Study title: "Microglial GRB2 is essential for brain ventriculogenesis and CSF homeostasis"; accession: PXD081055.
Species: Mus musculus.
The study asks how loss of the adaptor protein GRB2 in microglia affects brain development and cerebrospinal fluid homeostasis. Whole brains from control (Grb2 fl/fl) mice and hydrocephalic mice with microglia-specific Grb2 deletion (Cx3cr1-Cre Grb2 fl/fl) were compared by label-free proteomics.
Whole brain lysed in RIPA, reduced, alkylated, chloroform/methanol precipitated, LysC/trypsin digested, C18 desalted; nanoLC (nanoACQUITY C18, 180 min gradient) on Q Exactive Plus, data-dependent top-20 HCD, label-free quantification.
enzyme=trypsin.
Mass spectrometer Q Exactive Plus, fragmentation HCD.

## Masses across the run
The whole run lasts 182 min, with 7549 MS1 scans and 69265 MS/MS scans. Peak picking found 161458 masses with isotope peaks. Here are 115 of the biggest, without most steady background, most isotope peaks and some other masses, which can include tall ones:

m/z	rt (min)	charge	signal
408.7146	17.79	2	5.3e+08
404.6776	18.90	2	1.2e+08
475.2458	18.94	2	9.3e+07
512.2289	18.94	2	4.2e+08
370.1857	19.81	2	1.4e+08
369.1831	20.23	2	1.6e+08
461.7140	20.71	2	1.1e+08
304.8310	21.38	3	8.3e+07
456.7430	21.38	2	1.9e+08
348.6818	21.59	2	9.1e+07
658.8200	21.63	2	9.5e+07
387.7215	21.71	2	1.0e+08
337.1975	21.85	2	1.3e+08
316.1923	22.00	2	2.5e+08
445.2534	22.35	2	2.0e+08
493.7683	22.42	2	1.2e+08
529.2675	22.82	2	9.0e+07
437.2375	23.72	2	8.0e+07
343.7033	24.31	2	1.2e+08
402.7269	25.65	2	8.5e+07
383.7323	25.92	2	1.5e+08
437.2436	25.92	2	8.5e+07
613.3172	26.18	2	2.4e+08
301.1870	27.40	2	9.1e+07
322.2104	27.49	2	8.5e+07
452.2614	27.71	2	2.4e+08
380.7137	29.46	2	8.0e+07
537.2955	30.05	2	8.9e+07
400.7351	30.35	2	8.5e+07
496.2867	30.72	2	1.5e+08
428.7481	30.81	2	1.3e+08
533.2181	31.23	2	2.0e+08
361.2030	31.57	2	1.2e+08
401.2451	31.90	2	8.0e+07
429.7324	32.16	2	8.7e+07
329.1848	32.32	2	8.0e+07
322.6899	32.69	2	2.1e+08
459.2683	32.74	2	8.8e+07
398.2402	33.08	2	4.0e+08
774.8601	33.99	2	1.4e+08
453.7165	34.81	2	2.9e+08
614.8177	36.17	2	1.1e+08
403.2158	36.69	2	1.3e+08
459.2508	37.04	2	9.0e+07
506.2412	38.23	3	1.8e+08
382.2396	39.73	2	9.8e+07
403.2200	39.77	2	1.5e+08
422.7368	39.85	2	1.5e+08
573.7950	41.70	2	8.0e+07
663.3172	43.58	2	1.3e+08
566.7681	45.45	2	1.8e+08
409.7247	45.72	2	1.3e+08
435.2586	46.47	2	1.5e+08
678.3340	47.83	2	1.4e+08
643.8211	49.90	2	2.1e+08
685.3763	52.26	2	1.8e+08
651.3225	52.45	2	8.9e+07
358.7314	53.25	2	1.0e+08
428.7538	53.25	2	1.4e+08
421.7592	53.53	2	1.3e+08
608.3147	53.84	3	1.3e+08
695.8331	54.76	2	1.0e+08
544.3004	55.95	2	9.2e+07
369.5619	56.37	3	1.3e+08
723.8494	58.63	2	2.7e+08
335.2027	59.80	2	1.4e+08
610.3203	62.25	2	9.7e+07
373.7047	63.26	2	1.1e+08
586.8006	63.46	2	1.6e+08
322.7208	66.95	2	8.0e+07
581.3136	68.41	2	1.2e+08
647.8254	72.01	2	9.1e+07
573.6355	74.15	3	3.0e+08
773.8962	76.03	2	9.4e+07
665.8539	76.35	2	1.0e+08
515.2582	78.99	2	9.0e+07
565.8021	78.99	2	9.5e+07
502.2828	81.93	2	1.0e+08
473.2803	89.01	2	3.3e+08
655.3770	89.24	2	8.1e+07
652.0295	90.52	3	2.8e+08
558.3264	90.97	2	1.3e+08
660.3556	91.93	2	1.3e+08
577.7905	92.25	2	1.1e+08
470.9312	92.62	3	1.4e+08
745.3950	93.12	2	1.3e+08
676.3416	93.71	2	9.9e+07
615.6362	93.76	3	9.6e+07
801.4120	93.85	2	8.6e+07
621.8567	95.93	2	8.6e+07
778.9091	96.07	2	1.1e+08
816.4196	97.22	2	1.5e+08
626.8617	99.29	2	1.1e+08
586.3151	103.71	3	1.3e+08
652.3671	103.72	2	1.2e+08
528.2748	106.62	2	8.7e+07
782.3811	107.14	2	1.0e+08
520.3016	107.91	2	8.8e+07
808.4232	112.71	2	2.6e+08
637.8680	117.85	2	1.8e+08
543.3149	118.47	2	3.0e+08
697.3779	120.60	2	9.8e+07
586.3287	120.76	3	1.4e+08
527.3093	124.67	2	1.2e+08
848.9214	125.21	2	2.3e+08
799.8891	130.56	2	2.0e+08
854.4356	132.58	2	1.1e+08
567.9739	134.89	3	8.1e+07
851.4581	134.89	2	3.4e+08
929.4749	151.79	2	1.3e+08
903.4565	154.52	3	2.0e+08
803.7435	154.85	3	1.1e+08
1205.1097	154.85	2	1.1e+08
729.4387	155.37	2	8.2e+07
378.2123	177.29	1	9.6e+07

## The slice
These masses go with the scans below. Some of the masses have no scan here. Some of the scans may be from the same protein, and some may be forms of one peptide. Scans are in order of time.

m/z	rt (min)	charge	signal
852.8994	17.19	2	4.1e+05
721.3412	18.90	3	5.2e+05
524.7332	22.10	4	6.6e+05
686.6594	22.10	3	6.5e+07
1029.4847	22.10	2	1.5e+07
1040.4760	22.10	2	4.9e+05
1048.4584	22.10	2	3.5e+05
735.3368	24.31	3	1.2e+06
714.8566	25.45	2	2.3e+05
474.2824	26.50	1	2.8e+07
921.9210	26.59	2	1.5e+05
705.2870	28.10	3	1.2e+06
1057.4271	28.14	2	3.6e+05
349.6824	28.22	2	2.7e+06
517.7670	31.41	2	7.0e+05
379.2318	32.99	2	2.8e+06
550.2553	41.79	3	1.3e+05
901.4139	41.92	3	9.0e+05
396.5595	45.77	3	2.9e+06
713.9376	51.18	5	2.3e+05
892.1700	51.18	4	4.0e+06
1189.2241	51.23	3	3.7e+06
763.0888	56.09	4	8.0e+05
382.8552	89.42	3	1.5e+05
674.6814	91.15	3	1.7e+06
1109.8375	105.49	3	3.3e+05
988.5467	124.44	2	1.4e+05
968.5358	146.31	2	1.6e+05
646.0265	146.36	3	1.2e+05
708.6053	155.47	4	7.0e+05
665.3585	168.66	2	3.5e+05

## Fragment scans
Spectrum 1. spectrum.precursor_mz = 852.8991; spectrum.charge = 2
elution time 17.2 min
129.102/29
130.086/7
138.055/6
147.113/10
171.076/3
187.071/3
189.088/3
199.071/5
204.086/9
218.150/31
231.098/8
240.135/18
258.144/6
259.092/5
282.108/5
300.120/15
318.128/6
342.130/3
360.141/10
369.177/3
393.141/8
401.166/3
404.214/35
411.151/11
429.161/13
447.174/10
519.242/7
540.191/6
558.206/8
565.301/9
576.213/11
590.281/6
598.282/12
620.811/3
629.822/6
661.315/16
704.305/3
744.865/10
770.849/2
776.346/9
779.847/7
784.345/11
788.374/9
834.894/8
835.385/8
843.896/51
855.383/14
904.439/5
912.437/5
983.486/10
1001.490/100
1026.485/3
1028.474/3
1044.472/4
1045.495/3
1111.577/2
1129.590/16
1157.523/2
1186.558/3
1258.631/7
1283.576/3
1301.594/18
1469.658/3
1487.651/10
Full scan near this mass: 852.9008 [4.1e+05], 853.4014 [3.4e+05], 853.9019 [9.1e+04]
Peptide call: ESTEEKPKDAADGEAK (near certain)
Marked peaks: 129.102 -> y1-H2O, 130.086 -> y1-NH3, 147.113 -> y1, 187.071 -> int. DA, 189.088 -> a2, 199.071 -> b2-H2O, 218.150 -> y2, 231.098 -> int. TE, 240.135 -> int. EK-H2O, 258.144 -> int. EK, 259.092 -> int. EE, 300.120 -> b3-H2O, 318.128 -> b3, 342.130 -> int. TEE-H2O, 360.141 -> int. TEE, 404.214 -> y4, 429.161 -> b4-H2O, 447.174 -> b4, 519.242 -> y5, 558.206 -> b5-H2O, 565.301 -> y11++, 576.213 -> b5, 590.281 -> y6, 598.282 -> int. PKDAAD, 620.811 -> y12-H2O++, 629.822 -> y12++, 661.315 -> y7, 704.305 -> b6, 744.865 -> y14++, 770.849 -> b15-H2O++, 776.346 -> y8, 779.847 -> b15++, 784.345 -> b7-NH3, 788.374 -> y15++, 843.896 -> precursor-H2O++, 904.439 -> y9, 912.437 -> b8-NH3, 983.486 -> y10-H2O, 1001.490 -> y10, 1026.485 -> b9-H2O, 1044.472 -> b9, 1111.577 -> y11-H2O, 1129.590 -> y11, 1186.558 -> b11, 1258.631 -> y12, 1283.576 -> b12-H2O, 1301.594 -> b12, 1469.658 -> b14-H2O, 1487.651 -> b14

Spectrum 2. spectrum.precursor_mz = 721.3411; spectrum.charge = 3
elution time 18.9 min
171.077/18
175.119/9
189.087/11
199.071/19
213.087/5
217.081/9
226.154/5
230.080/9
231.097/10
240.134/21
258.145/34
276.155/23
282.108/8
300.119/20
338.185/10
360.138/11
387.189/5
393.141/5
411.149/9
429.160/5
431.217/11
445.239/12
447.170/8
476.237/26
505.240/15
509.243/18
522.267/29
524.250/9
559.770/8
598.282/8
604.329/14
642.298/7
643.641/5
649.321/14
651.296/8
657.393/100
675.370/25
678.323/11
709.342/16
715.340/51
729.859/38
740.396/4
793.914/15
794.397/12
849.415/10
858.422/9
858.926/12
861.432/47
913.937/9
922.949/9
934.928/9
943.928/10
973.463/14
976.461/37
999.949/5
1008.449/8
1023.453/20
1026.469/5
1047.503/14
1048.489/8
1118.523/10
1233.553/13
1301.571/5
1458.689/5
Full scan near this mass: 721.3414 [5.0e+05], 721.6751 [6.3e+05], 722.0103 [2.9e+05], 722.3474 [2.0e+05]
Compared with scan 1, the neutral mass is about 457.22 Da heavier. The peaks in common include scan 1's b4 and b12. Moved by the same mass, divided by the ion's charge: that scan's b15++ to 1008.449 (b19++ here), y1 to 604.329 (y5 here), y2 to 675.370 (y6 here), y4 to 861.432 (y8 here), y5 to 976.461 (y9 here).
Peptide call: ESTEEKPKDAADGEAKAEEK (near certain)
Marked peaks: 189.087 -> a2, 199.071 -> b2-H2O, 213.087 -> int. TE-H2O, 217.081 -> b2, 226.154 -> int. KP, 231.097 -> int. TE, 258.145 -> y2-H2O, 276.155 -> y2, 300.119 -> b3-H2O, 338.185 -> y6++, 360.138 -> int. TEE, 387.189 -> y3-H2O, 429.160 -> b4-H2O, 431.217 -> y8++, 447.170 -> b4, 476.237 -> y4, 524.250 -> y10++, 559.770 -> y11++, 598.282 -> int. PKDAAD, 604.329 -> y5, 642.298 -> b12-H2O++, 651.296 -> b12++, 675.370 -> y6, 678.323 -> y19+++, 715.340 -> precursor-H2O+++, 729.859 -> y14++, 793.914 -> y15++, 849.415 -> y16-H2O++, 858.422 -> y16++, 858.926 -> y16++ isotope, 861.432 -> y8, 913.937 -> y17-H2O++, 922.949 -> y17++, 934.928 -> b18-H2O++, 943.928 -> b18++, 973.463 -> y18++, 976.461 -> y9, 999.949 -> b19-NH3++, 1008.449 -> b19++, 1026.469 -> b9-H2O, 1047.503 -> y10, 1118.523 -> y11, 1233.553 -> y12, 1301.571 -> b12, 1458.689 -> y14

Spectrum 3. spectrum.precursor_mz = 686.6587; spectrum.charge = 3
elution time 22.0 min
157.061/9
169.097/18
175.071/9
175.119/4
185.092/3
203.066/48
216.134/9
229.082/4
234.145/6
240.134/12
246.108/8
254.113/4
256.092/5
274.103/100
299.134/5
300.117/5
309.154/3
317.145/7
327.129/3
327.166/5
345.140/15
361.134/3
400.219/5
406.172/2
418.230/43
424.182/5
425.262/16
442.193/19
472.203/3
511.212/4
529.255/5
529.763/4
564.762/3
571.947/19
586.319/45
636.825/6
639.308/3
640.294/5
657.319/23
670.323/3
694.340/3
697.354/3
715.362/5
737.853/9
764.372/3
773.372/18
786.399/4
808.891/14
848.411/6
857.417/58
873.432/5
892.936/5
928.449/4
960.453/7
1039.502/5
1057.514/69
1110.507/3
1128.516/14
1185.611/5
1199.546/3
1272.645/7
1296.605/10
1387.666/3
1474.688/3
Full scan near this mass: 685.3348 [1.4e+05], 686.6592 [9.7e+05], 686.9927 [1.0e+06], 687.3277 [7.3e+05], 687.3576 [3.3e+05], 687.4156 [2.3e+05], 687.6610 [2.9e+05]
Peptide call: SDAAPAASDSKPSSAEPAPSSK (near certain)
Marked peaks: 169.097 -> int. AP, 175.071 -> a2, 185.092 -> int. PS, 203.066 -> b2, 216.134 -> y2-H2O, 234.145 -> y2, 240.134 -> int. AAP, 246.108 -> a3, 256.092 -> b3-H2O, 274.103 -> b3, 317.145 -> a4, 327.129 -> b4-H2O, 327.166 -> int. PAAS, 345.140 -> b4, 361.134 -> int. ASDS, 400.219 -> y4-H2O, 418.230 -> y4, 424.182 -> b5-H2O, 442.193 -> b5, 472.203 -> int. PSSAE, 586.319 -> y6, 636.825 -> y13++, 694.340 -> y14++, 697.354 -> y7-H2O, 715.362 -> y7, 737.853 -> y15++, 764.372 -> y16-H2O++, 773.372 -> y16++, 786.399 -> y8, 808.891 -> y17++, 848.411 -> y18-H2O++, 857.417 -> y18++, 873.432 -> y9, 892.936 -> y19++, 928.449 -> y20++, 960.453 -> y10, 1039.502 -> y11-H2O, 1057.514 -> y11, 1185.611 -> y12, 1272.645 -> y13, 1387.666 -> y14, 1474.688 -> y15

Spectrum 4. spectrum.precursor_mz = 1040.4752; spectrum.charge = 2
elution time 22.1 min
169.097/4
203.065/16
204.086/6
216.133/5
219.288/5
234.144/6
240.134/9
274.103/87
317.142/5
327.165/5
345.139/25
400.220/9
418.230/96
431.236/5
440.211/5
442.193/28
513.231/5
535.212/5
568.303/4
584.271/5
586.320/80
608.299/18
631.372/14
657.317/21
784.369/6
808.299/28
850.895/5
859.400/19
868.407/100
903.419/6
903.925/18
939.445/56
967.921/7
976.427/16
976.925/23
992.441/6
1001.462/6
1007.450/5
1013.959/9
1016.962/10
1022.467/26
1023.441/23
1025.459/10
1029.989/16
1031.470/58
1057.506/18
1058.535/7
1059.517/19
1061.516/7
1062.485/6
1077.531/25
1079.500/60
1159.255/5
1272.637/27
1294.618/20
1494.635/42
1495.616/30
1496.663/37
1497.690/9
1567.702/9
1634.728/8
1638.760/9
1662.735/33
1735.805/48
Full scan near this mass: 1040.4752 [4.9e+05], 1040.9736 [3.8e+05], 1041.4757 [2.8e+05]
Compared with scan 3, this peptide measures about 21.98 Da heavier. Recurring here: that scan's b3, b4, b5, y2, y4, y6, y11 and y13. Shifted by that mass, divided by the ion's charge: that scan's y15 to 1496.663, y16++ to 784.369, y18++ to 868.407, y19++ to 903.925, y20++ to 939.445.
Peptide call: SDAAPAASDSKPSSAEPAPSSK + a sodium ion in place of a proton (+21.982 Da) (site open) (very likely)
Marked peaks: 169.097 -> int. AP, 203.065 -> b2, 216.133 -> y2-H2O, 234.144 -> y2, 240.134 -> int. AAP, 274.103 -> b3, 327.165 -> int. PAAS, 345.139 -> b4, 400.220 -> y4-H2O, 418.230 -> y4, 440.211 -> int. PAPSS, 442.193 -> b5, 513.231 -> b6, 568.303 -> y6-H2O, 584.271 -> b7, 586.320 -> y6, 784.369 -> y16++, 808.299 -> b9, 859.400 -> y18-H2O++, 868.407 -> y18++, 903.925 -> y19++, 939.445 -> y20++, 1023.441 -> b11, 1031.470 -> precursor-H2O++, 1057.506 -> y11, 1272.637 -> y13, 1494.635 -> b16, 1496.663 -> y15, 1567.702 -> y16, 1634.728 -> a18, 1638.760 -> y17, 1662.735 -> b18, 1735.805 -> y18

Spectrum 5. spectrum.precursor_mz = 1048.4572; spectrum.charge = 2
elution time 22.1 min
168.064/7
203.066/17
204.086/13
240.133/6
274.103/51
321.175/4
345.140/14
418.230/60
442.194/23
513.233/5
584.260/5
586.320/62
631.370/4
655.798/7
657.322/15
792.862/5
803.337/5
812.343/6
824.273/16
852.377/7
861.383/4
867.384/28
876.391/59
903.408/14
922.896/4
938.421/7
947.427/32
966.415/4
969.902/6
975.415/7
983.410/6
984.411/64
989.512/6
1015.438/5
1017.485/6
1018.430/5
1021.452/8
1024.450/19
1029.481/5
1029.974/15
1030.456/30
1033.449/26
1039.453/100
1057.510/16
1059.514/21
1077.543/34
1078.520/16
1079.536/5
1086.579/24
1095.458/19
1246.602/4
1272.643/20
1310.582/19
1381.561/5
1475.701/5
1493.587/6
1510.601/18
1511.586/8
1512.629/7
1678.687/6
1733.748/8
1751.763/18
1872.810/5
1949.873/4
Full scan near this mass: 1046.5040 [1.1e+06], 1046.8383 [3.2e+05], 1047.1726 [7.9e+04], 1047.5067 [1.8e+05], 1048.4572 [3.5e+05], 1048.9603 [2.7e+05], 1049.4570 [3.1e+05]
Against scan 3, the neutral mass is about 37.95 Da heavier. Shared peaks include that scan's b2, b3, b4, b5, y4, y6, y11 and y13. Shifted by that mass, divided by the ion's charge: scan 3's y15 to 1512.629, y18++ to 876.391, y20++ to 947.427.
Peptide call: SDAAPAASDSKPSSAEPAPSSK with a calcium ion in place of two protons (+37.947 Da) (unlocalised) (very likely)
Marked peaks: 203.066 -> b2, 240.133 -> int. AAP, 274.103 -> b3, 321.175 -> y3, 345.140 -> b4, 418.230 -> y4, 442.194 -> b5, 513.233 -> b6, 584.260 -> b7, 586.320 -> y6, 824.273 -> b9, 867.384 -> y18-H2O++, 876.391 -> y18++, 903.408 -> y19-NH3++, 922.896 -> b20-H2O++, 938.421 -> y20-H2O++, 947.427 -> y20++, 966.415 -> b21-H2O++, 975.415 -> b21++, 1039.453 -> precursor-H2O++, 1057.510 -> y11, 1272.643 -> y13, 1381.561 -> b15, 1493.587 -> b16-NH3, 1510.601 -> b16, 1512.629 -> y15, 1678.687 -> b18, 1733.748 -> y18-H2O, 1751.763 -> y18

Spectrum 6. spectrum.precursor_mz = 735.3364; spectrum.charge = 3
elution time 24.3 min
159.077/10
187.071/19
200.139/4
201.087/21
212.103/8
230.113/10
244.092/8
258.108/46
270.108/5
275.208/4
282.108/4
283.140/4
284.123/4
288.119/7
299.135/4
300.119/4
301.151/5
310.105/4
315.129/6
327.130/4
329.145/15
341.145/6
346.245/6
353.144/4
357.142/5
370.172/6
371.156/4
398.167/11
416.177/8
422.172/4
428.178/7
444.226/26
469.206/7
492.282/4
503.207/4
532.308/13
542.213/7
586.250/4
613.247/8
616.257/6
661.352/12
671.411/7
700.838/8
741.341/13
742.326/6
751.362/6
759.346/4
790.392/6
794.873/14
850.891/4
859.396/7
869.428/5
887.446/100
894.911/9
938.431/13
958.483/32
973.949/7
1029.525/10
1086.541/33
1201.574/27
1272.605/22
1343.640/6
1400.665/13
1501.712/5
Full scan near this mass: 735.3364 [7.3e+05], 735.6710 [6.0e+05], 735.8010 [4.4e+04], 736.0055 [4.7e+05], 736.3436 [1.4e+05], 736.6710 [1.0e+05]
Peptide call: AGEASAESTGAADGAAPEEGEAKK (near certain)
Marked peaks: 159.077 -> int. AS, 187.071 -> int. GE, 200.139 -> int. AK, 201.087 -> int. EA, 230.113 -> a3, 244.092 -> int. ADG, 258.108 -> b3, 270.108 -> int. EAS-H2O, 275.208 -> y2, 288.119 -> int. EAS, 301.151 -> a4, 315.129 -> int. GAAD, 329.145 -> b4, 346.245 -> y3, 398.167 -> b5-H2O, 416.177 -> b5, 444.226 -> y8++, 469.206 -> b6-H2O, 532.308 -> y5, 542.213 -> int. PEEGE, 613.247 -> int. PEEGEA, 616.257 -> b7, 661.352 -> y6, 700.838 -> y15++, 751.362 -> y16++, 790.392 -> y7, 794.873 -> y17++, 850.891 -> y18-NH3++, 859.396 -> y18++, 869.428 -> y8-H2O, 887.446 -> y8, 894.911 -> y19++, 938.431 -> y20++, 958.483 -> y9, 973.949 -> y21++, 1029.525 -> y10, 1086.541 -> y11, 1201.574 -> y12, 1272.605 -> y13, 1343.640 -> y14, 1400.665 -> y15, 1501.712 -> y16

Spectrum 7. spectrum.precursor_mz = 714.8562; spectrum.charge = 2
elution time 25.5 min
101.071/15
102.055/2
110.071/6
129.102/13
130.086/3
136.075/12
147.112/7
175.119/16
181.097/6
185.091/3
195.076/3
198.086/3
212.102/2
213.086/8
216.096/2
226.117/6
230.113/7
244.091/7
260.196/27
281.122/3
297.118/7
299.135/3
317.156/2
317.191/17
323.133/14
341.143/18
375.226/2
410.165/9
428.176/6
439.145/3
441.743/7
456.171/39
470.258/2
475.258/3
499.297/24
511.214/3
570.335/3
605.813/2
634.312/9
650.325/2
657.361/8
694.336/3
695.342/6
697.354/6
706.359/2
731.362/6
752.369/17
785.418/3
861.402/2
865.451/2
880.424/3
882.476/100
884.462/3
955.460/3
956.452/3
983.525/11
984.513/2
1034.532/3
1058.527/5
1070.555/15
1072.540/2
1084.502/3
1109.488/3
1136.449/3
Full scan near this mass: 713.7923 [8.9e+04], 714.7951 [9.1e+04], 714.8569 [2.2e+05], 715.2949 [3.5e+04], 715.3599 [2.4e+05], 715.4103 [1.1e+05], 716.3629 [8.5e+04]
Peptide call: ETQSTPQSAPQVR (near certain)
Marked peaks: 101.071 -> Q immonium, 102.055 -> a1, 175.119 -> y1, 198.086 -> int. QS-H2O, 212.102 -> int. TQ-H2O, 213.086 -> b2-H2O, 216.096 -> int. QS, 226.117 -> int. PQ, 230.113 -> int. TQ, 341.143 -> b3-H2O, 428.176 -> b4-H2O, 441.743 -> y8++, 499.297 -> y4, 570.335 -> y5, 650.325 -> y12++, 657.361 -> y6, 785.418 -> y7, 865.451 -> y8-NH3, 882.476 -> y8, 983.525 -> y9, 1070.555 -> y10

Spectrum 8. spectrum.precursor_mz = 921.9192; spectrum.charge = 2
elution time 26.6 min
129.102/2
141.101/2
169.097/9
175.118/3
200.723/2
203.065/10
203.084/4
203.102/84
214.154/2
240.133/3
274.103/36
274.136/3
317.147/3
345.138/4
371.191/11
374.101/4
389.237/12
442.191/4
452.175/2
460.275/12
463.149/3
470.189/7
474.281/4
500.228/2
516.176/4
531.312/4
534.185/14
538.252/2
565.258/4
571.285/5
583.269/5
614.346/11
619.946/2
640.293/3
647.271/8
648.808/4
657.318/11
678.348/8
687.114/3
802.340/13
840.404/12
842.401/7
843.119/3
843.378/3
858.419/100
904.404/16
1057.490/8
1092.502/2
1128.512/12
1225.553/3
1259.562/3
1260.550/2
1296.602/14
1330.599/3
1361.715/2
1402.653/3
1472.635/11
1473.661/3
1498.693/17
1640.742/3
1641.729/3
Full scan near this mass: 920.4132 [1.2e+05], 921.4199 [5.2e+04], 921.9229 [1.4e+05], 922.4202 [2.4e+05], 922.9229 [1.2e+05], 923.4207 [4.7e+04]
Against scan 3, this peptide measures about 215.13 Da lighter. Shared peaks include that scan's b2, b3, b4 and b5. Moved by the same mass: scan 3's y4 to 203.102 (y2 here), y6 to 371.191 (y4 here), y7 to 500.228 (y5 here), y11 to 842.401 (y9 here), y15 to 1259.562 (y13 here).
Peptide call: SDAAPAASDSKPSSAEPAPS (near certain)
Marked peaks: 203.065 -> b2, 203.102 -> y2, 240.133 -> int. AAP, 274.103 -> b3, 274.136 -> y3, 345.138 -> b4, 371.191 -> y4, 442.191 -> b5, 500.228 -> y5, 640.293 -> y7-H2O, 842.401 -> y9, 1057.490 -> y11, 1259.562 -> y13, 1330.599 -> y14, 1472.635 -> b16, 1498.693 -> y16, 1640.742 -> b18

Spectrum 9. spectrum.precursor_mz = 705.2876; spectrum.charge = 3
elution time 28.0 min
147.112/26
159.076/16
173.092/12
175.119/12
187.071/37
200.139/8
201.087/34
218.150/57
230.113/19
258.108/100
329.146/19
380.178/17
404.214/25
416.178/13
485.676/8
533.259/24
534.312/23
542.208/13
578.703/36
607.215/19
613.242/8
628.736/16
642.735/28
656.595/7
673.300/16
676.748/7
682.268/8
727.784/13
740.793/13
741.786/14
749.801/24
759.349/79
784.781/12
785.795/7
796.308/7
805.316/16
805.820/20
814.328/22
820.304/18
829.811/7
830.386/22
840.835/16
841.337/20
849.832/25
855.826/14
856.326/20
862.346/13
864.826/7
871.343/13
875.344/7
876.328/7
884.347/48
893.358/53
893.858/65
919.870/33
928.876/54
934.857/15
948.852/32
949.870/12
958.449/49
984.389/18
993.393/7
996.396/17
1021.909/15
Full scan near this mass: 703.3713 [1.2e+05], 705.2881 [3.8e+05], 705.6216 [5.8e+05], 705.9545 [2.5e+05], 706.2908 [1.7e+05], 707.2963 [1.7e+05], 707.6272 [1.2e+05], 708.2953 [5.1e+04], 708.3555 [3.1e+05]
Relative to scan 6, this peptide measures about 90.15 Da lighter. The peaks in common include that scan's b3, b4 and b5. Shifted by that mass, divided by the ion's charge: scan 6's y17++ to 749.801 (y16++ here), y18++ to 814.328 (y17++ here), y19++ to 849.832 (y18++ here), y20++ to 893.358 (y19++ here), y21++ to 928.876 (y20++ here).
Peptide call: AGEASAESTGAADGAAPEEGEAK, carrying a calcium ion in place of two protons (+37.947 Da) at an undetermined site (very likely)
Marked peaks: 147.112 -> y1, 159.076 -> int. AS, 173.092 -> int. EA-CO, 187.071 -> int. GE, 200.139 -> y2-H2O, 201.087 -> int. EA, 218.150 -> y2, 230.113 -> a3, 258.108 -> b3, 329.146 -> b4, 380.178 -> y7++, 404.214 -> y4, 416.178 -> b5, 533.259 -> y5, 542.208 -> int. PEEGE, 613.242 -> int. PEEGEA, 740.793 -> y16-H2O++, 749.801 -> y16++, 759.349 -> y7, 805.316 -> y17-H2O++, 805.820 -> y17-H2O++ isotope, 814.328 -> y17++, 830.386 -> y8, 840.835 -> y18-H2O++, 841.337 -> y18-NH3++, 849.832 -> y18++, 884.347 -> y19-H2O++, 893.358 -> y19++, 893.858 -> y19++ isotope, 919.870 -> y20-H2O++, 928.876 -> y20++, 958.449 -> y10, 984.389 -> y21-H2O++, 993.393 -> y21++, 1021.909 -> y22++

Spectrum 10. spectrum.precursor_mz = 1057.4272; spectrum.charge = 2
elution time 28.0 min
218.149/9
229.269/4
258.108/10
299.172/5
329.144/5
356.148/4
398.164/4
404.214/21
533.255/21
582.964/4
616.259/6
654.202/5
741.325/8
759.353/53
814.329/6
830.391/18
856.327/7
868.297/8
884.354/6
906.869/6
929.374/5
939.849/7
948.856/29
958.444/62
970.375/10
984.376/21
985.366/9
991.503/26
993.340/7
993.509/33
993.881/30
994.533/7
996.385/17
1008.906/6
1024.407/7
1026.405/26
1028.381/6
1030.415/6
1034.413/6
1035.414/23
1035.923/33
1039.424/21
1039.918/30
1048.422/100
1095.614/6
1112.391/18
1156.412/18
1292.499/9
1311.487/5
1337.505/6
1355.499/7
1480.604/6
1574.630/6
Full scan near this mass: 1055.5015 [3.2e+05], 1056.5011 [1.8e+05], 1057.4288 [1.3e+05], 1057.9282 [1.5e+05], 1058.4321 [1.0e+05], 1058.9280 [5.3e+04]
Peptide call: AGEASAESTGAADGAAPEEGEAK, carrying a calcium ion in place of two protons (+37.947 Da) at an undetermined site (toss-up)
Marked peaks: 218.149 -> y2, 258.108 -> b3, 329.144 -> b4, 398.164 -> b5-H2O, 404.214 -> y4, 533.255 -> y5, 616.259 -> b7, 759.353 -> y7, 814.329 -> y17++, 830.391 -> y8, 884.354 -> y19-H2O++, 958.444 -> y10, 1048.422 -> precursor-H2O++, 1156.412 -> b13, 1292.499 -> y14-H2O, 1337.505 -> b16-H2O, 1355.499 -> b16, 1480.604 -> y16-H2O

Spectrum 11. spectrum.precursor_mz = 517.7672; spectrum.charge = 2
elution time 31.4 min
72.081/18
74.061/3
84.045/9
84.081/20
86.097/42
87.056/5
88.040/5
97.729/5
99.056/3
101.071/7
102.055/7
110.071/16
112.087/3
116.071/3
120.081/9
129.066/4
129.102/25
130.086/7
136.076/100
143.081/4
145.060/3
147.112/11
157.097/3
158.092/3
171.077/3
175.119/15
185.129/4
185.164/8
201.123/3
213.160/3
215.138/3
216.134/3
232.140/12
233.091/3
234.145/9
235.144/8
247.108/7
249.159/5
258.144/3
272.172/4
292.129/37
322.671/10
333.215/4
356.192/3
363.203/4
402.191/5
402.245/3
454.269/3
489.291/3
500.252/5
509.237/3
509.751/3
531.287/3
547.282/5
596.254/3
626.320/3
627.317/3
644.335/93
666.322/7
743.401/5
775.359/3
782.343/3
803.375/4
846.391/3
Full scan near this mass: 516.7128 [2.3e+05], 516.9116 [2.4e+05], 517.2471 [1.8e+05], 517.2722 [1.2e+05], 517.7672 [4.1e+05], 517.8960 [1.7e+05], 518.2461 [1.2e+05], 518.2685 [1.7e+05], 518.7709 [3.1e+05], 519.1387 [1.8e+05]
Peptide call: GAYVPSSPTR (near certain)
Marked peaks: 72.081 -> V immonium, 74.061 -> T immonium, 101.071 -> a2, 112.087 -> R-NH3 immonium, 129.066 -> b2, 136.076 -> Y immonium, 158.092 -> y1-NH3, 175.119 -> y1, 292.129 -> b3, 322.671 -> y6++, 356.192 -> y3-NH3, 363.203 -> y7-H2O++, 547.282 -> y5, 626.320 -> y6-H2O, 644.335 -> y6, 743.401 -> y7

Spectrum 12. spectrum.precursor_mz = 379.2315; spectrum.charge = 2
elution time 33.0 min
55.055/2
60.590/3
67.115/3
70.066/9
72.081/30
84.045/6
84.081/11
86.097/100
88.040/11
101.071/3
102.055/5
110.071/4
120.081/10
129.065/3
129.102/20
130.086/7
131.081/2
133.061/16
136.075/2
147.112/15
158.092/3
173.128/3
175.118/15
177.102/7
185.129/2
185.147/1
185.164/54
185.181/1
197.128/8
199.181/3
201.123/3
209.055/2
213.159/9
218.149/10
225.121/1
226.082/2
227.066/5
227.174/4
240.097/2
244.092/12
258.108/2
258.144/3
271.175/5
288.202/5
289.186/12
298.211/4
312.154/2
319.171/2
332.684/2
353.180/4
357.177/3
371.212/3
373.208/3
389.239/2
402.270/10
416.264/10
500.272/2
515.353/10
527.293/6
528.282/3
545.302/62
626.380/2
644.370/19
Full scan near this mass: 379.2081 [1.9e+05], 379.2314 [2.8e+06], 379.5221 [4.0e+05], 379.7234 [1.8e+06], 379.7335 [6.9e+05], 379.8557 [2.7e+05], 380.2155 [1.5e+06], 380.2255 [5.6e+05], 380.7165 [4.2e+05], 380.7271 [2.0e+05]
Peptide call: not identified

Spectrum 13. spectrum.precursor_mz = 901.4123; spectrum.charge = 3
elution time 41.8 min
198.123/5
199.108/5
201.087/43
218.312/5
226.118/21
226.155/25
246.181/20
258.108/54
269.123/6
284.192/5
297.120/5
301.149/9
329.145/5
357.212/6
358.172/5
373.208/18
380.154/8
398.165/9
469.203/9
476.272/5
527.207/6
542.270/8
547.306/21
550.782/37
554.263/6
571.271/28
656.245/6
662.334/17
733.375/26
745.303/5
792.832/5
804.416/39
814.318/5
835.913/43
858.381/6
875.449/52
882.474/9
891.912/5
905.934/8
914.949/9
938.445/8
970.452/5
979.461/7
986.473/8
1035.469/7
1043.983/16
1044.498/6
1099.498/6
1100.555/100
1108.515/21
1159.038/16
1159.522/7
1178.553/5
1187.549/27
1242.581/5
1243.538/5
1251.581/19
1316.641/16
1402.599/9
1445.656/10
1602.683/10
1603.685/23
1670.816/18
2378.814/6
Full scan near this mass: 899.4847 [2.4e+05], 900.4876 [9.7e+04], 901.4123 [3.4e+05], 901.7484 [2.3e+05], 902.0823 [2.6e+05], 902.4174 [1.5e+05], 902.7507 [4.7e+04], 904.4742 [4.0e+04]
Peptide call: AEGAGTEEEGTPKESEPQAAADATEVK (near certain)
Marked peaks: 198.123 -> int. PQ-CO, 199.108 -> int. TP, 201.087 -> b2, 226.118 -> int. PQ, 226.155 -> int. PK, 246.181 -> y2, 258.108 -> b3, 301.149 -> a4, 329.145 -> b4, 357.212 -> y3-H2O, 469.203 -> b6-H2O, 476.272 -> y4, 542.270 -> y11-NH3++, 547.306 -> y5, 550.782 -> y11++, 571.271 -> int. PKESE, 662.334 -> y6, 733.375 -> y7, 745.303 -> b8, 792.832 -> b16-H2O++, 804.416 -> y8, 835.913 -> y16++, 875.449 -> y9, 905.934 -> y18-H2O++, 914.949 -> y18++, 970.452 -> y19-H2O++, 979.461 -> y19++, 986.473 -> y10-NH3, 1035.469 -> y20-NH3++, 1043.983 -> y20++, 1099.498 -> y21-H2O++, 1100.555 -> y11, 1108.515 -> y21++, 1159.038 -> y22++, 1178.553 -> y23-H2O++, 1187.549 -> y23++, 1242.581 -> y25-H2O++, 1251.581 -> y25++, 1316.641 -> y13, 1445.656 -> y14, 1602.683 -> b16, 1670.816 -> y16

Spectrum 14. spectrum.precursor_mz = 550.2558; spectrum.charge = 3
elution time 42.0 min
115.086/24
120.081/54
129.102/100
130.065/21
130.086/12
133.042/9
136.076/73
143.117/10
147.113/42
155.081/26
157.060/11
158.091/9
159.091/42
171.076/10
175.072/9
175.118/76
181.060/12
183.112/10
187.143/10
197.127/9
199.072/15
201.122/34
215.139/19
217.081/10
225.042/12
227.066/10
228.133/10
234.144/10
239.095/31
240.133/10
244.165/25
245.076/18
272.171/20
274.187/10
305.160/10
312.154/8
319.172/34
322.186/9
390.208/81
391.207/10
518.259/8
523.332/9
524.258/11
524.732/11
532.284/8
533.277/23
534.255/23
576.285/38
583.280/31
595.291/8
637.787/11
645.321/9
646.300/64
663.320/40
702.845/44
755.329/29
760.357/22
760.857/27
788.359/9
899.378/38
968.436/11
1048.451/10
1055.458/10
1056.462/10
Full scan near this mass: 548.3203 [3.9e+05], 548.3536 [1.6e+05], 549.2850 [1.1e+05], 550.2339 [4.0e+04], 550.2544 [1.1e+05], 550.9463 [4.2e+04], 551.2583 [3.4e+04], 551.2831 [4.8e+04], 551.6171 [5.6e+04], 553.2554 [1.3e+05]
Peptide call: EDISRPC(+57.02)QSWAGSR (near certain)
Marked peaks: 133.042 -> C(cam) immonium, 158.091 -> y1-NH3, 159.091 -> W immonium, 175.118 -> y1, 183.112 -> int. IS-H2O, 201.122 -> int. IS, 217.081 -> a2, 227.066 -> b2-H2O, 245.076 -> b2, 319.172 -> y3, 390.208 -> y4, 524.732 -> y9++, 576.285 -> y5, 583.280 -> b5-H2O, 637.787 -> y11-NH3++, 646.300 -> y11++, 663.320 -> y6, 702.845 -> y12++, 760.357 -> y13++, 760.857 -> y13++ isotope, 968.436 -> b8-H2O, 1048.451 -> y9, 1055.458 -> b9-H2O, 1056.462 -> b9-H2O isotope

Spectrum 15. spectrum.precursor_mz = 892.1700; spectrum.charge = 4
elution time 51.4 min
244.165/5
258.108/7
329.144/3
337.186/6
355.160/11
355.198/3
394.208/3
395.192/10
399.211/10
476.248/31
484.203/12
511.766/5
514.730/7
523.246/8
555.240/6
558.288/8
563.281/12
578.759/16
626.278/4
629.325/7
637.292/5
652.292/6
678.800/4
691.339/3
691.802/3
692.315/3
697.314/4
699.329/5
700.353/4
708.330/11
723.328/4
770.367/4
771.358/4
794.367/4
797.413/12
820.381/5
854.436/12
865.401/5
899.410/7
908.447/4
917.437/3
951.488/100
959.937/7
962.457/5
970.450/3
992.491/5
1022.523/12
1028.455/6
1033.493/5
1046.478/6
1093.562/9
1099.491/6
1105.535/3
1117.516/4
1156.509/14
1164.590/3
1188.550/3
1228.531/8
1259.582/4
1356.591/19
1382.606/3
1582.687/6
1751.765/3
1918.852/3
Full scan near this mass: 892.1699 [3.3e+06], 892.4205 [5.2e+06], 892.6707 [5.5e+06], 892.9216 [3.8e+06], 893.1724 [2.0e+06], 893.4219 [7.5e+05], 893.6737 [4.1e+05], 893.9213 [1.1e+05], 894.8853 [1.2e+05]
Peptide call: AEPEKSEGAAEEQPEPAPAPEQEAAAPGPAAGGEAPK (near certain)
Marked peaks: 244.165 -> y2, 258.108 -> int. EQ, 329.144 -> int. QEA, 337.186 -> int. PAPA, 355.160 -> int. EQP, 355.198 -> int. PEK, 394.208 -> int. PGPAA, 395.192 -> int. PEPA, 399.211 -> y9++, 476.248 -> y11++, 484.203 -> int. EEQP, 511.766 -> y12++, 555.240 -> int. PEQEA, 558.288 -> y6, 563.281 -> int. PEPAPA, 626.278 -> int. PEQEAA, 629.325 -> y7, 652.292 -> int. PAPEQE, 678.800 -> b13++, 771.358 -> b7, 797.413 -> y9, 854.436 -> y10, 899.410 -> b9, 908.447 -> y20++, 951.488 -> y11, 959.937 -> b19++, 970.450 -> b10, 992.491 -> y22++, 1022.523 -> y12, 1093.562 -> y13, 1099.491 -> b11, 1105.535 -> y24++, 1164.590 -> y14, 1228.531 -> b12, 1356.591 -> b13, 1582.687 -> b15, 1918.852 -> b19

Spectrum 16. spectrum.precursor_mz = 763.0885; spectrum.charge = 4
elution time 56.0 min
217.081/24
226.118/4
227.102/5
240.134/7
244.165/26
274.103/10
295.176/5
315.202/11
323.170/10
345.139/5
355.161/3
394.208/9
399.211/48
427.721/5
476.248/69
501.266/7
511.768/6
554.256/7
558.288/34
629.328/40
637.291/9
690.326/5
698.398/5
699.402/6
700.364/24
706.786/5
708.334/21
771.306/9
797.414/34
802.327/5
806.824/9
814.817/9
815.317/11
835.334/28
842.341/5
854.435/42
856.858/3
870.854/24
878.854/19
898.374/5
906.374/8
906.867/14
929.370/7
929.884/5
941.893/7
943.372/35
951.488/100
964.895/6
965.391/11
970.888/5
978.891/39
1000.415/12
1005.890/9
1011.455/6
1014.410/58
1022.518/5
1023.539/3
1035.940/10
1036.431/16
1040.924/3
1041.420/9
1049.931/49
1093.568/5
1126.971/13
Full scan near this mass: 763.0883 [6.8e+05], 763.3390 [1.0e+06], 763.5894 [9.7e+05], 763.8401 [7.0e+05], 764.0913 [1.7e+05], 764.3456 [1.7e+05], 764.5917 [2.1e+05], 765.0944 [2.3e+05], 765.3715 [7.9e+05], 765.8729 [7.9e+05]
Peptide call: SEGAAEEQPEPAPAPEQEAAAPGPAAGGEAPK + a calcium ion in place of two protons (+37.947 Da) (site open) (toss-up)
Marked peaks: 217.081 -> b2, 226.118 -> int. QP, 227.102 -> int. PE, 240.134 -> int. APA, 244.165 -> y2, 274.103 -> b3, 315.202 -> y3, 323.170 -> int. APGP, 345.139 -> b4, 355.161 -> int. EQP, 394.208 -> int. PGPAA, 399.211 -> y9++, 427.721 -> y10++, 476.248 -> y11++, 501.266 -> y5, 511.768 -> y12++, 558.288 -> y6, 629.328 -> y7, 700.364 -> y8, 797.414 -> y9, 802.327 -> b8, 854.435 -> y10, 951.488 -> y11, 1022.518 -> y12, 1093.568 -> y13

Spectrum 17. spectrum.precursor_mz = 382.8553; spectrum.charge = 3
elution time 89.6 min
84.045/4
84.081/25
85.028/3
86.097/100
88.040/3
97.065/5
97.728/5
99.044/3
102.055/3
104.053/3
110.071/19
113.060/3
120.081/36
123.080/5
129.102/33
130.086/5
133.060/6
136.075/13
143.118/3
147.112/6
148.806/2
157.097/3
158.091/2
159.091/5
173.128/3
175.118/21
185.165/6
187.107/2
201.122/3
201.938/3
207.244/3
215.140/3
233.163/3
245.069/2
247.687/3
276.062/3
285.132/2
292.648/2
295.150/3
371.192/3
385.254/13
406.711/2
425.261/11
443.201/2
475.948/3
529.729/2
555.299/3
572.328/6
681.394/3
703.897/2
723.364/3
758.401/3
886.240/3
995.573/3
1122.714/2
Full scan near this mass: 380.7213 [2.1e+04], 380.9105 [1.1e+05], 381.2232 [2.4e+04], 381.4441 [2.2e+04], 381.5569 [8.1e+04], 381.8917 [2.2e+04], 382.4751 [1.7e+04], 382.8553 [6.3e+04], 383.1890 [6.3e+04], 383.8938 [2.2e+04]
Peptide call: no reliable match

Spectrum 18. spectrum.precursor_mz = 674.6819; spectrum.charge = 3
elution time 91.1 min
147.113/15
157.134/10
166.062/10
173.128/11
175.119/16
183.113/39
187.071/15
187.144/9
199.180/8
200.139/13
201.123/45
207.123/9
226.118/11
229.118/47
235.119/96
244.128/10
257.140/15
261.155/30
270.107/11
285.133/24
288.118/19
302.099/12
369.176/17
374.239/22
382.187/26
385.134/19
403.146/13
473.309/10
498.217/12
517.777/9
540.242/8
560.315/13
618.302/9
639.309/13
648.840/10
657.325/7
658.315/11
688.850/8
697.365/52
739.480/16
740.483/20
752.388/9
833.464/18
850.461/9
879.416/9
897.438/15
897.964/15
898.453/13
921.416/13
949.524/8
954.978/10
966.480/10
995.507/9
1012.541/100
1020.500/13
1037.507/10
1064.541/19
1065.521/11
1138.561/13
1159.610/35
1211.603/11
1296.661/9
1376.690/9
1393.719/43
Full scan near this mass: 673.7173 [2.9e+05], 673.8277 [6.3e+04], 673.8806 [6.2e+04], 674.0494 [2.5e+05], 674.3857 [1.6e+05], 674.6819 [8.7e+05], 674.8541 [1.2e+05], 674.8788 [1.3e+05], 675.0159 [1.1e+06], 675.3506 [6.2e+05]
Peptide call: LDGETIPHFPANQEVLNK (near certain)
Marked peaks: 147.113 -> y1, 187.071 -> int. GE, 201.123 -> a2, 207.123 -> int. PH-CO, 229.118 -> b2, 235.119 -> int. PH, 244.128 -> y2-NH3, 257.140 -> int. HF-CO, 261.155 -> y2, 270.107 -> int. GET-H2O, 285.133 -> int. HF, 288.118 -> int. GET, 302.099 -> int. DGE, 374.239 -> y3, 382.187 -> int. PHF, 403.146 -> int. DGET, 473.309 -> y4, 498.217 -> b5-H2O, 540.242 -> int. PANQE, 639.309 -> int. PANQEV, 648.840 -> y11++, 688.850 -> y12-NH3++, 697.365 -> y12++, 898.453 -> y8-NH3, 954.978 -> y17++, 995.507 -> y9-NH3, 1012.541 -> y9, 1159.610 -> y10, 1296.661 -> y11, 1376.690 -> y12-NH3, 1393.719 -> y12

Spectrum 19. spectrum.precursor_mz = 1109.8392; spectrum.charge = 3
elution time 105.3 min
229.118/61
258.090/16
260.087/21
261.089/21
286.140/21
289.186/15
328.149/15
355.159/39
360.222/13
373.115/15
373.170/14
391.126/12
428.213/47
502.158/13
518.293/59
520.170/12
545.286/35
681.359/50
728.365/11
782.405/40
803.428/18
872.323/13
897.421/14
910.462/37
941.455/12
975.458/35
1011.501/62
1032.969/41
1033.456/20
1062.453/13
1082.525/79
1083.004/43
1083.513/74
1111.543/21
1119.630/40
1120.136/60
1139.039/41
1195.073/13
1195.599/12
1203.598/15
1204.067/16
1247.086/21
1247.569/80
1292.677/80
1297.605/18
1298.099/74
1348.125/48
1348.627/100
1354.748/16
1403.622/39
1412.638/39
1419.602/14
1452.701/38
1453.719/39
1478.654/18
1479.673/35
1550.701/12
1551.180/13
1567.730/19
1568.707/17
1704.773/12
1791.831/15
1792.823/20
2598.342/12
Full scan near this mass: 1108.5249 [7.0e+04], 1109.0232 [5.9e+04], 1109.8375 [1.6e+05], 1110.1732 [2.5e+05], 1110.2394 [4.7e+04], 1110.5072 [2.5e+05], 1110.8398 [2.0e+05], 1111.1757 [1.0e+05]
Peptide call: LDGSMETTSEIVDSASHDC(+57.02)PLATQTYGTAAAK (near certain)
Marked peaks: 229.118 -> b2, 258.090 -> int. C(+57.02)P, 260.087 -> int. DGS, 261.089 -> int. ME, 286.140 -> b3, 289.186 -> y3, 355.159 -> b4-H2O, 360.222 -> y4, 373.115 -> int. DC(+57.02)P, 373.170 -> b4, 391.126 -> int. DGSM, 518.293 -> y6, 681.359 -> y7, 782.405 -> y8, 910.462 -> y9, 975.458 -> y19++, 1011.501 -> y10, 1032.969 -> y20++, 1139.039 -> y22++, 1195.073 -> y23-NH3++, 1247.086 -> y24++, 1292.677 -> y13, 1297.605 -> y25++, 1348.125 -> y26++, 1348.627 -> y26++ isotope, 1403.622 -> y27-H2O++, 1412.638 -> y27++, 1452.701 -> y14, 1550.701 -> y15-NH3, 1567.730 -> y15, 1704.773 -> y16, 1791.831 -> y17, 1792.823 -> y17 isotope

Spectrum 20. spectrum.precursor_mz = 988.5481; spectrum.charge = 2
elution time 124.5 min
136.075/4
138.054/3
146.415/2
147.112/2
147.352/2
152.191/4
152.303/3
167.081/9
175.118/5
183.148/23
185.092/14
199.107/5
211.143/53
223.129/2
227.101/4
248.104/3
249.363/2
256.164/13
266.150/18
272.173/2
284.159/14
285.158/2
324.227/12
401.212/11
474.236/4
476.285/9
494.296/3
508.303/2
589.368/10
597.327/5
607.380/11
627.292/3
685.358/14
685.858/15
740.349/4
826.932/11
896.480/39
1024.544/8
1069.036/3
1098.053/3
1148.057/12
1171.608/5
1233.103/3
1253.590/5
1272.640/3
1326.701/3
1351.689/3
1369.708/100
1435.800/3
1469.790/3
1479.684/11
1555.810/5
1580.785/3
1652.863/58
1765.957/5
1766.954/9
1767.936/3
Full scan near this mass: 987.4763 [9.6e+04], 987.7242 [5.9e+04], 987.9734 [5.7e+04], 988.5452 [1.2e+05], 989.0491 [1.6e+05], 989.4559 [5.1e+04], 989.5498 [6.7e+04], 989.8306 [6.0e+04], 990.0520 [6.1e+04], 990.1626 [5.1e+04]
Peptide call: IPIPSVPTFQPTTPVPER (near certain)
Marked peaks: 167.081 -> int. PS-H2O, 175.118 -> y1, 183.148 -> a2, 185.092 -> int. PS, 199.107 -> int. PT, 211.143 -> b2, 227.101 -> int. PE, 266.150 -> int. PSV-H2O, 284.159 -> int. PSV, 324.227 -> b3, 401.212 -> y3, 474.236 -> int. PTFQ, 494.296 -> int. PIPSV, 589.368 -> b6-H2O, 597.327 -> y5, 607.380 -> b6, 685.358 -> y12++, 685.858 -> y12++ isotope, 826.932 -> y15++, 896.480 -> y8, 1024.544 -> y9, 1171.608 -> y10, 1351.689 -> y12-H2O, 1369.708 -> y12, 1555.810 -> y14, 1652.863 -> y15, 1765.957 -> y16, 1766.954 -> y16 isotope

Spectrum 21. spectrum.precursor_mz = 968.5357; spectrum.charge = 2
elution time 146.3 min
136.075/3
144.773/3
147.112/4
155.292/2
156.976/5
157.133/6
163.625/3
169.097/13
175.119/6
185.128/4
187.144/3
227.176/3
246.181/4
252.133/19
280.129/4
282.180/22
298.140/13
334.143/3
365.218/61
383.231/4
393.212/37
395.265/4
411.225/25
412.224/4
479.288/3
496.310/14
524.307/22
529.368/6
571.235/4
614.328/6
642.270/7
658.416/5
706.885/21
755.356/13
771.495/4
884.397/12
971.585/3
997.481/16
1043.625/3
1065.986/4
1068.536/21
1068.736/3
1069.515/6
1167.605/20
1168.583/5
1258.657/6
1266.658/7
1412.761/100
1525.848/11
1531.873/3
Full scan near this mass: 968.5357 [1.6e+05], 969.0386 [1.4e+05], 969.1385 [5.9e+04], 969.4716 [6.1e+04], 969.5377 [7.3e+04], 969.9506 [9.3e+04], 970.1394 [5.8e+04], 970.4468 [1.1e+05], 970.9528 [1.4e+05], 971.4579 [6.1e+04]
Peptide call: EPALLPGSEAEAIELAVVK (near certain)
Marked peaks: 147.112 -> y1, 157.133 -> int. AL-CO, 169.097 -> int. PA, 185.128 -> int. AL, 227.176 -> int. LL, 246.181 -> y2, 280.129 -> b3-H2O, 282.180 -> int. PAL, 298.140 -> b3, 383.231 -> a4, 393.212 -> b4-H2O, 395.265 -> int. PALL, 411.225 -> b4, 496.310 -> a5, 524.307 -> b5, 529.368 -> y5, 571.235 -> int. PGSEAE, 658.416 -> y6, 706.885 -> y14++, 771.495 -> y7, 971.585 -> y9, 1412.761 -> y14, 1525.848 -> y15

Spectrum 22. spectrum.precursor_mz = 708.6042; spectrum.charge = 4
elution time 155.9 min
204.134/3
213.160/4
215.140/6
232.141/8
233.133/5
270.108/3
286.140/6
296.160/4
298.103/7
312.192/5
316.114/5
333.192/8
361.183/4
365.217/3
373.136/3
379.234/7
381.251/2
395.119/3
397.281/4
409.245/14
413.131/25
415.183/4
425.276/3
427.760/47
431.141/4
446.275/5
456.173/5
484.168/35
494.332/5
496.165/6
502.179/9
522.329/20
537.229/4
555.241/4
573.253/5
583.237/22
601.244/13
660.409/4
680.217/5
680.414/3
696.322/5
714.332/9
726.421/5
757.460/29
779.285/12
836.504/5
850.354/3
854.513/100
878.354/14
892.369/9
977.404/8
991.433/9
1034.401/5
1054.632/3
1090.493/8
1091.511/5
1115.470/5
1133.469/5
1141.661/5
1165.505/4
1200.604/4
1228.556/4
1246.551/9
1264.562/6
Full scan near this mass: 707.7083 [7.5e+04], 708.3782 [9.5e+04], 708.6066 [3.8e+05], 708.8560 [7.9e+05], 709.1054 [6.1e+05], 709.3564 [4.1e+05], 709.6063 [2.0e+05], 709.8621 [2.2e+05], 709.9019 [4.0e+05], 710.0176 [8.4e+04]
Peptide call: no reliable match

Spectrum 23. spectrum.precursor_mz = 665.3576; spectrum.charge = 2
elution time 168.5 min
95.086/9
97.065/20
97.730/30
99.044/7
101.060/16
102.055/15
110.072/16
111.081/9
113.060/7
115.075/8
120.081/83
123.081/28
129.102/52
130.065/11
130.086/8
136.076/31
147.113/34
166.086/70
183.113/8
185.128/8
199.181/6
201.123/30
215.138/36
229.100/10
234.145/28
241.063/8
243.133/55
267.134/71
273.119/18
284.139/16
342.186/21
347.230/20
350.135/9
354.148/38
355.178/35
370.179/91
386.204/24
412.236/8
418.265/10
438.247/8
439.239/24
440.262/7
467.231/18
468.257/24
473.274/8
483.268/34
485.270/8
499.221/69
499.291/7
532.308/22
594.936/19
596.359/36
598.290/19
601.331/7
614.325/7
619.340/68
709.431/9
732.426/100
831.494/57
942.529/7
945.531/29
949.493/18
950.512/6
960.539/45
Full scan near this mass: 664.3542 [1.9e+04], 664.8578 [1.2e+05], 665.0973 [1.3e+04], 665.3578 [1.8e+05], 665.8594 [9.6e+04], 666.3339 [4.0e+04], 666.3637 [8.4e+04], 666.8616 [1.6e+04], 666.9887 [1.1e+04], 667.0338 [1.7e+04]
Peptide call: C(+39.99)IIEVLSNALSK (likely)
Marked peaks: 102.055 -> E immonium, 129.102 -> y1-H2O, 130.086 -> y1-NH3, 147.113 -> y1, 229.100 -> a2, 234.145 -> y2, 273.119 -> int. SNA, 342.186 -> a3, 347.230 -> y3, 370.179 -> b3, 386.204 -> int. LSNA, 418.265 -> y4, 499.221 -> b4, 532.308 -> y5, 598.290 -> b5, 601.331 -> y6-H2O, 619.340 -> y6, 732.426 -> y7, 831.494 -> y8, 942.529 -> y9-H2O, 960.539 -> y9

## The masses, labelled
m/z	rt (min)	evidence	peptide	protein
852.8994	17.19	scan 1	ESTEEKPKDAADGEAK	Basp1
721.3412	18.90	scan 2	ESTEEKPKDAADGEAKAEEK	Basp1
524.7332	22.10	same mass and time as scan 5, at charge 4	SDAAPAASDSKPSSAEPAPSSK plus a calcium ion in place of two protons (+37.947 Da), site not determined	Basp1
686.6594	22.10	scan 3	SDAAPAASDSKPSSAEPAPSSK	Basp1
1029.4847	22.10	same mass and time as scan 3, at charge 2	SDAAPAASDSKPSSAEPAPSSK	Basp1
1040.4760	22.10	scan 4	SDAAPAASDSKPSSAEPAPSSK with a sodium ion in place of a proton (+21.982 Da) (unlocalised)	Basp1
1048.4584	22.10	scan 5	SDAAPAASDSKPSSAEPAPSSK plus a calcium ion in place of two protons (+37.947 Da), site not determined	Basp1
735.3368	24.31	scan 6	AGEASAESTGAADGAAPEEGEAKK	Basp1
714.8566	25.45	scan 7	ETQSTPQSAPQVR	Rasal2
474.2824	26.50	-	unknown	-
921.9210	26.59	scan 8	SDAAPAASDSKPSSAEPAPS	Basp1
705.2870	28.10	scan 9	AGEASAESTGAADGAAPEEGEAK plus a calcium ion in place of two protons (+37.947 Da), site not determined	Basp1
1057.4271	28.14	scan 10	AGEASAESTGAADGAAPEEGEAK and a calcium ion in place of two protons (+37.947 Da), position not fixed by the fragments (only a guess)	Basp1, if the peptide is right
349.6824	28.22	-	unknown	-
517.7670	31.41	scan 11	GAYVPSSPTR	Wipi2
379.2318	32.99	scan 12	unknown	-
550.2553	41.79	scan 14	EDISRPC(+57.02)QSWAGSR	Nsmf
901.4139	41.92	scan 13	AEGAGTEEEGTPKESEPQAAADATEVK	Basp1
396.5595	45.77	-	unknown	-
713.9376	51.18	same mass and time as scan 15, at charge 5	AEPEKSEGAAEEQPEPAPAPEQEAAAPGPAAGGEAPK	Basp1
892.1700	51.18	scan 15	AEPEKSEGAAEEQPEPAPAPEQEAAAPGPAAGGEAPK	Basp1
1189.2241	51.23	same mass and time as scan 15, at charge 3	AEPEKSEGAAEEQPEPAPAPEQEAAAPGPAAGGEAPK	Basp1
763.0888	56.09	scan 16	SEGAAEEQPEPAPAPEQEAAAPGPAAGGEAPK with a calcium ion in place of two protons (+37.947 Da); the site is not settled (only a guess)	Basp1, if the peptide is right
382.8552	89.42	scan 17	unknown	-
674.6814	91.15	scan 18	LDGETIPHFPANQEVLNK	Adss2
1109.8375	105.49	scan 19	LDGSMETTSEIVDSASHDC(+57.02)PLATQTYGTAAAK	Wipi2
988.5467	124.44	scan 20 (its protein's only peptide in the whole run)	IPIPSVPTFQPTTPVPER	Vash1 (rests on one peptide)
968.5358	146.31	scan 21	EPALLPGSEAEAIELAVVK	Nsmf
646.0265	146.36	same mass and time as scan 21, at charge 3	EPALLPGSEAEAIELAVVK	Nsmf
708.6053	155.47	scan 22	unknown	-
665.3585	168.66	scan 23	C(+39.99)IIEVLSNALSK (uncertain)	Chgb, if the peptide is right

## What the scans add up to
- Scans 1, 2, 3, 4, 5, 6, 8, 9, 13 and 15: 8 peptides of Brain acid soluble protein 1 (Basp1, Q91XV3). These scans cover residues 26-72, 87-147 and 160-181 of its 226 residues. Scans 10 and 16 may belong here too.
- Scans 11 and 19: 2 peptides of WD repeat domain phosphoinositide-interacting protein 2 (Wipi2, Q80W47). These scans cover residues 357-398 of its 445 residues.
- Scans 14 and 21: 2 peptides of NMDA receptor synaptonuclear signaling and neuronal migration factor (Nsmf, Q99NF2). These scans cover residues 107-125 and 150-163 of its 532 residues.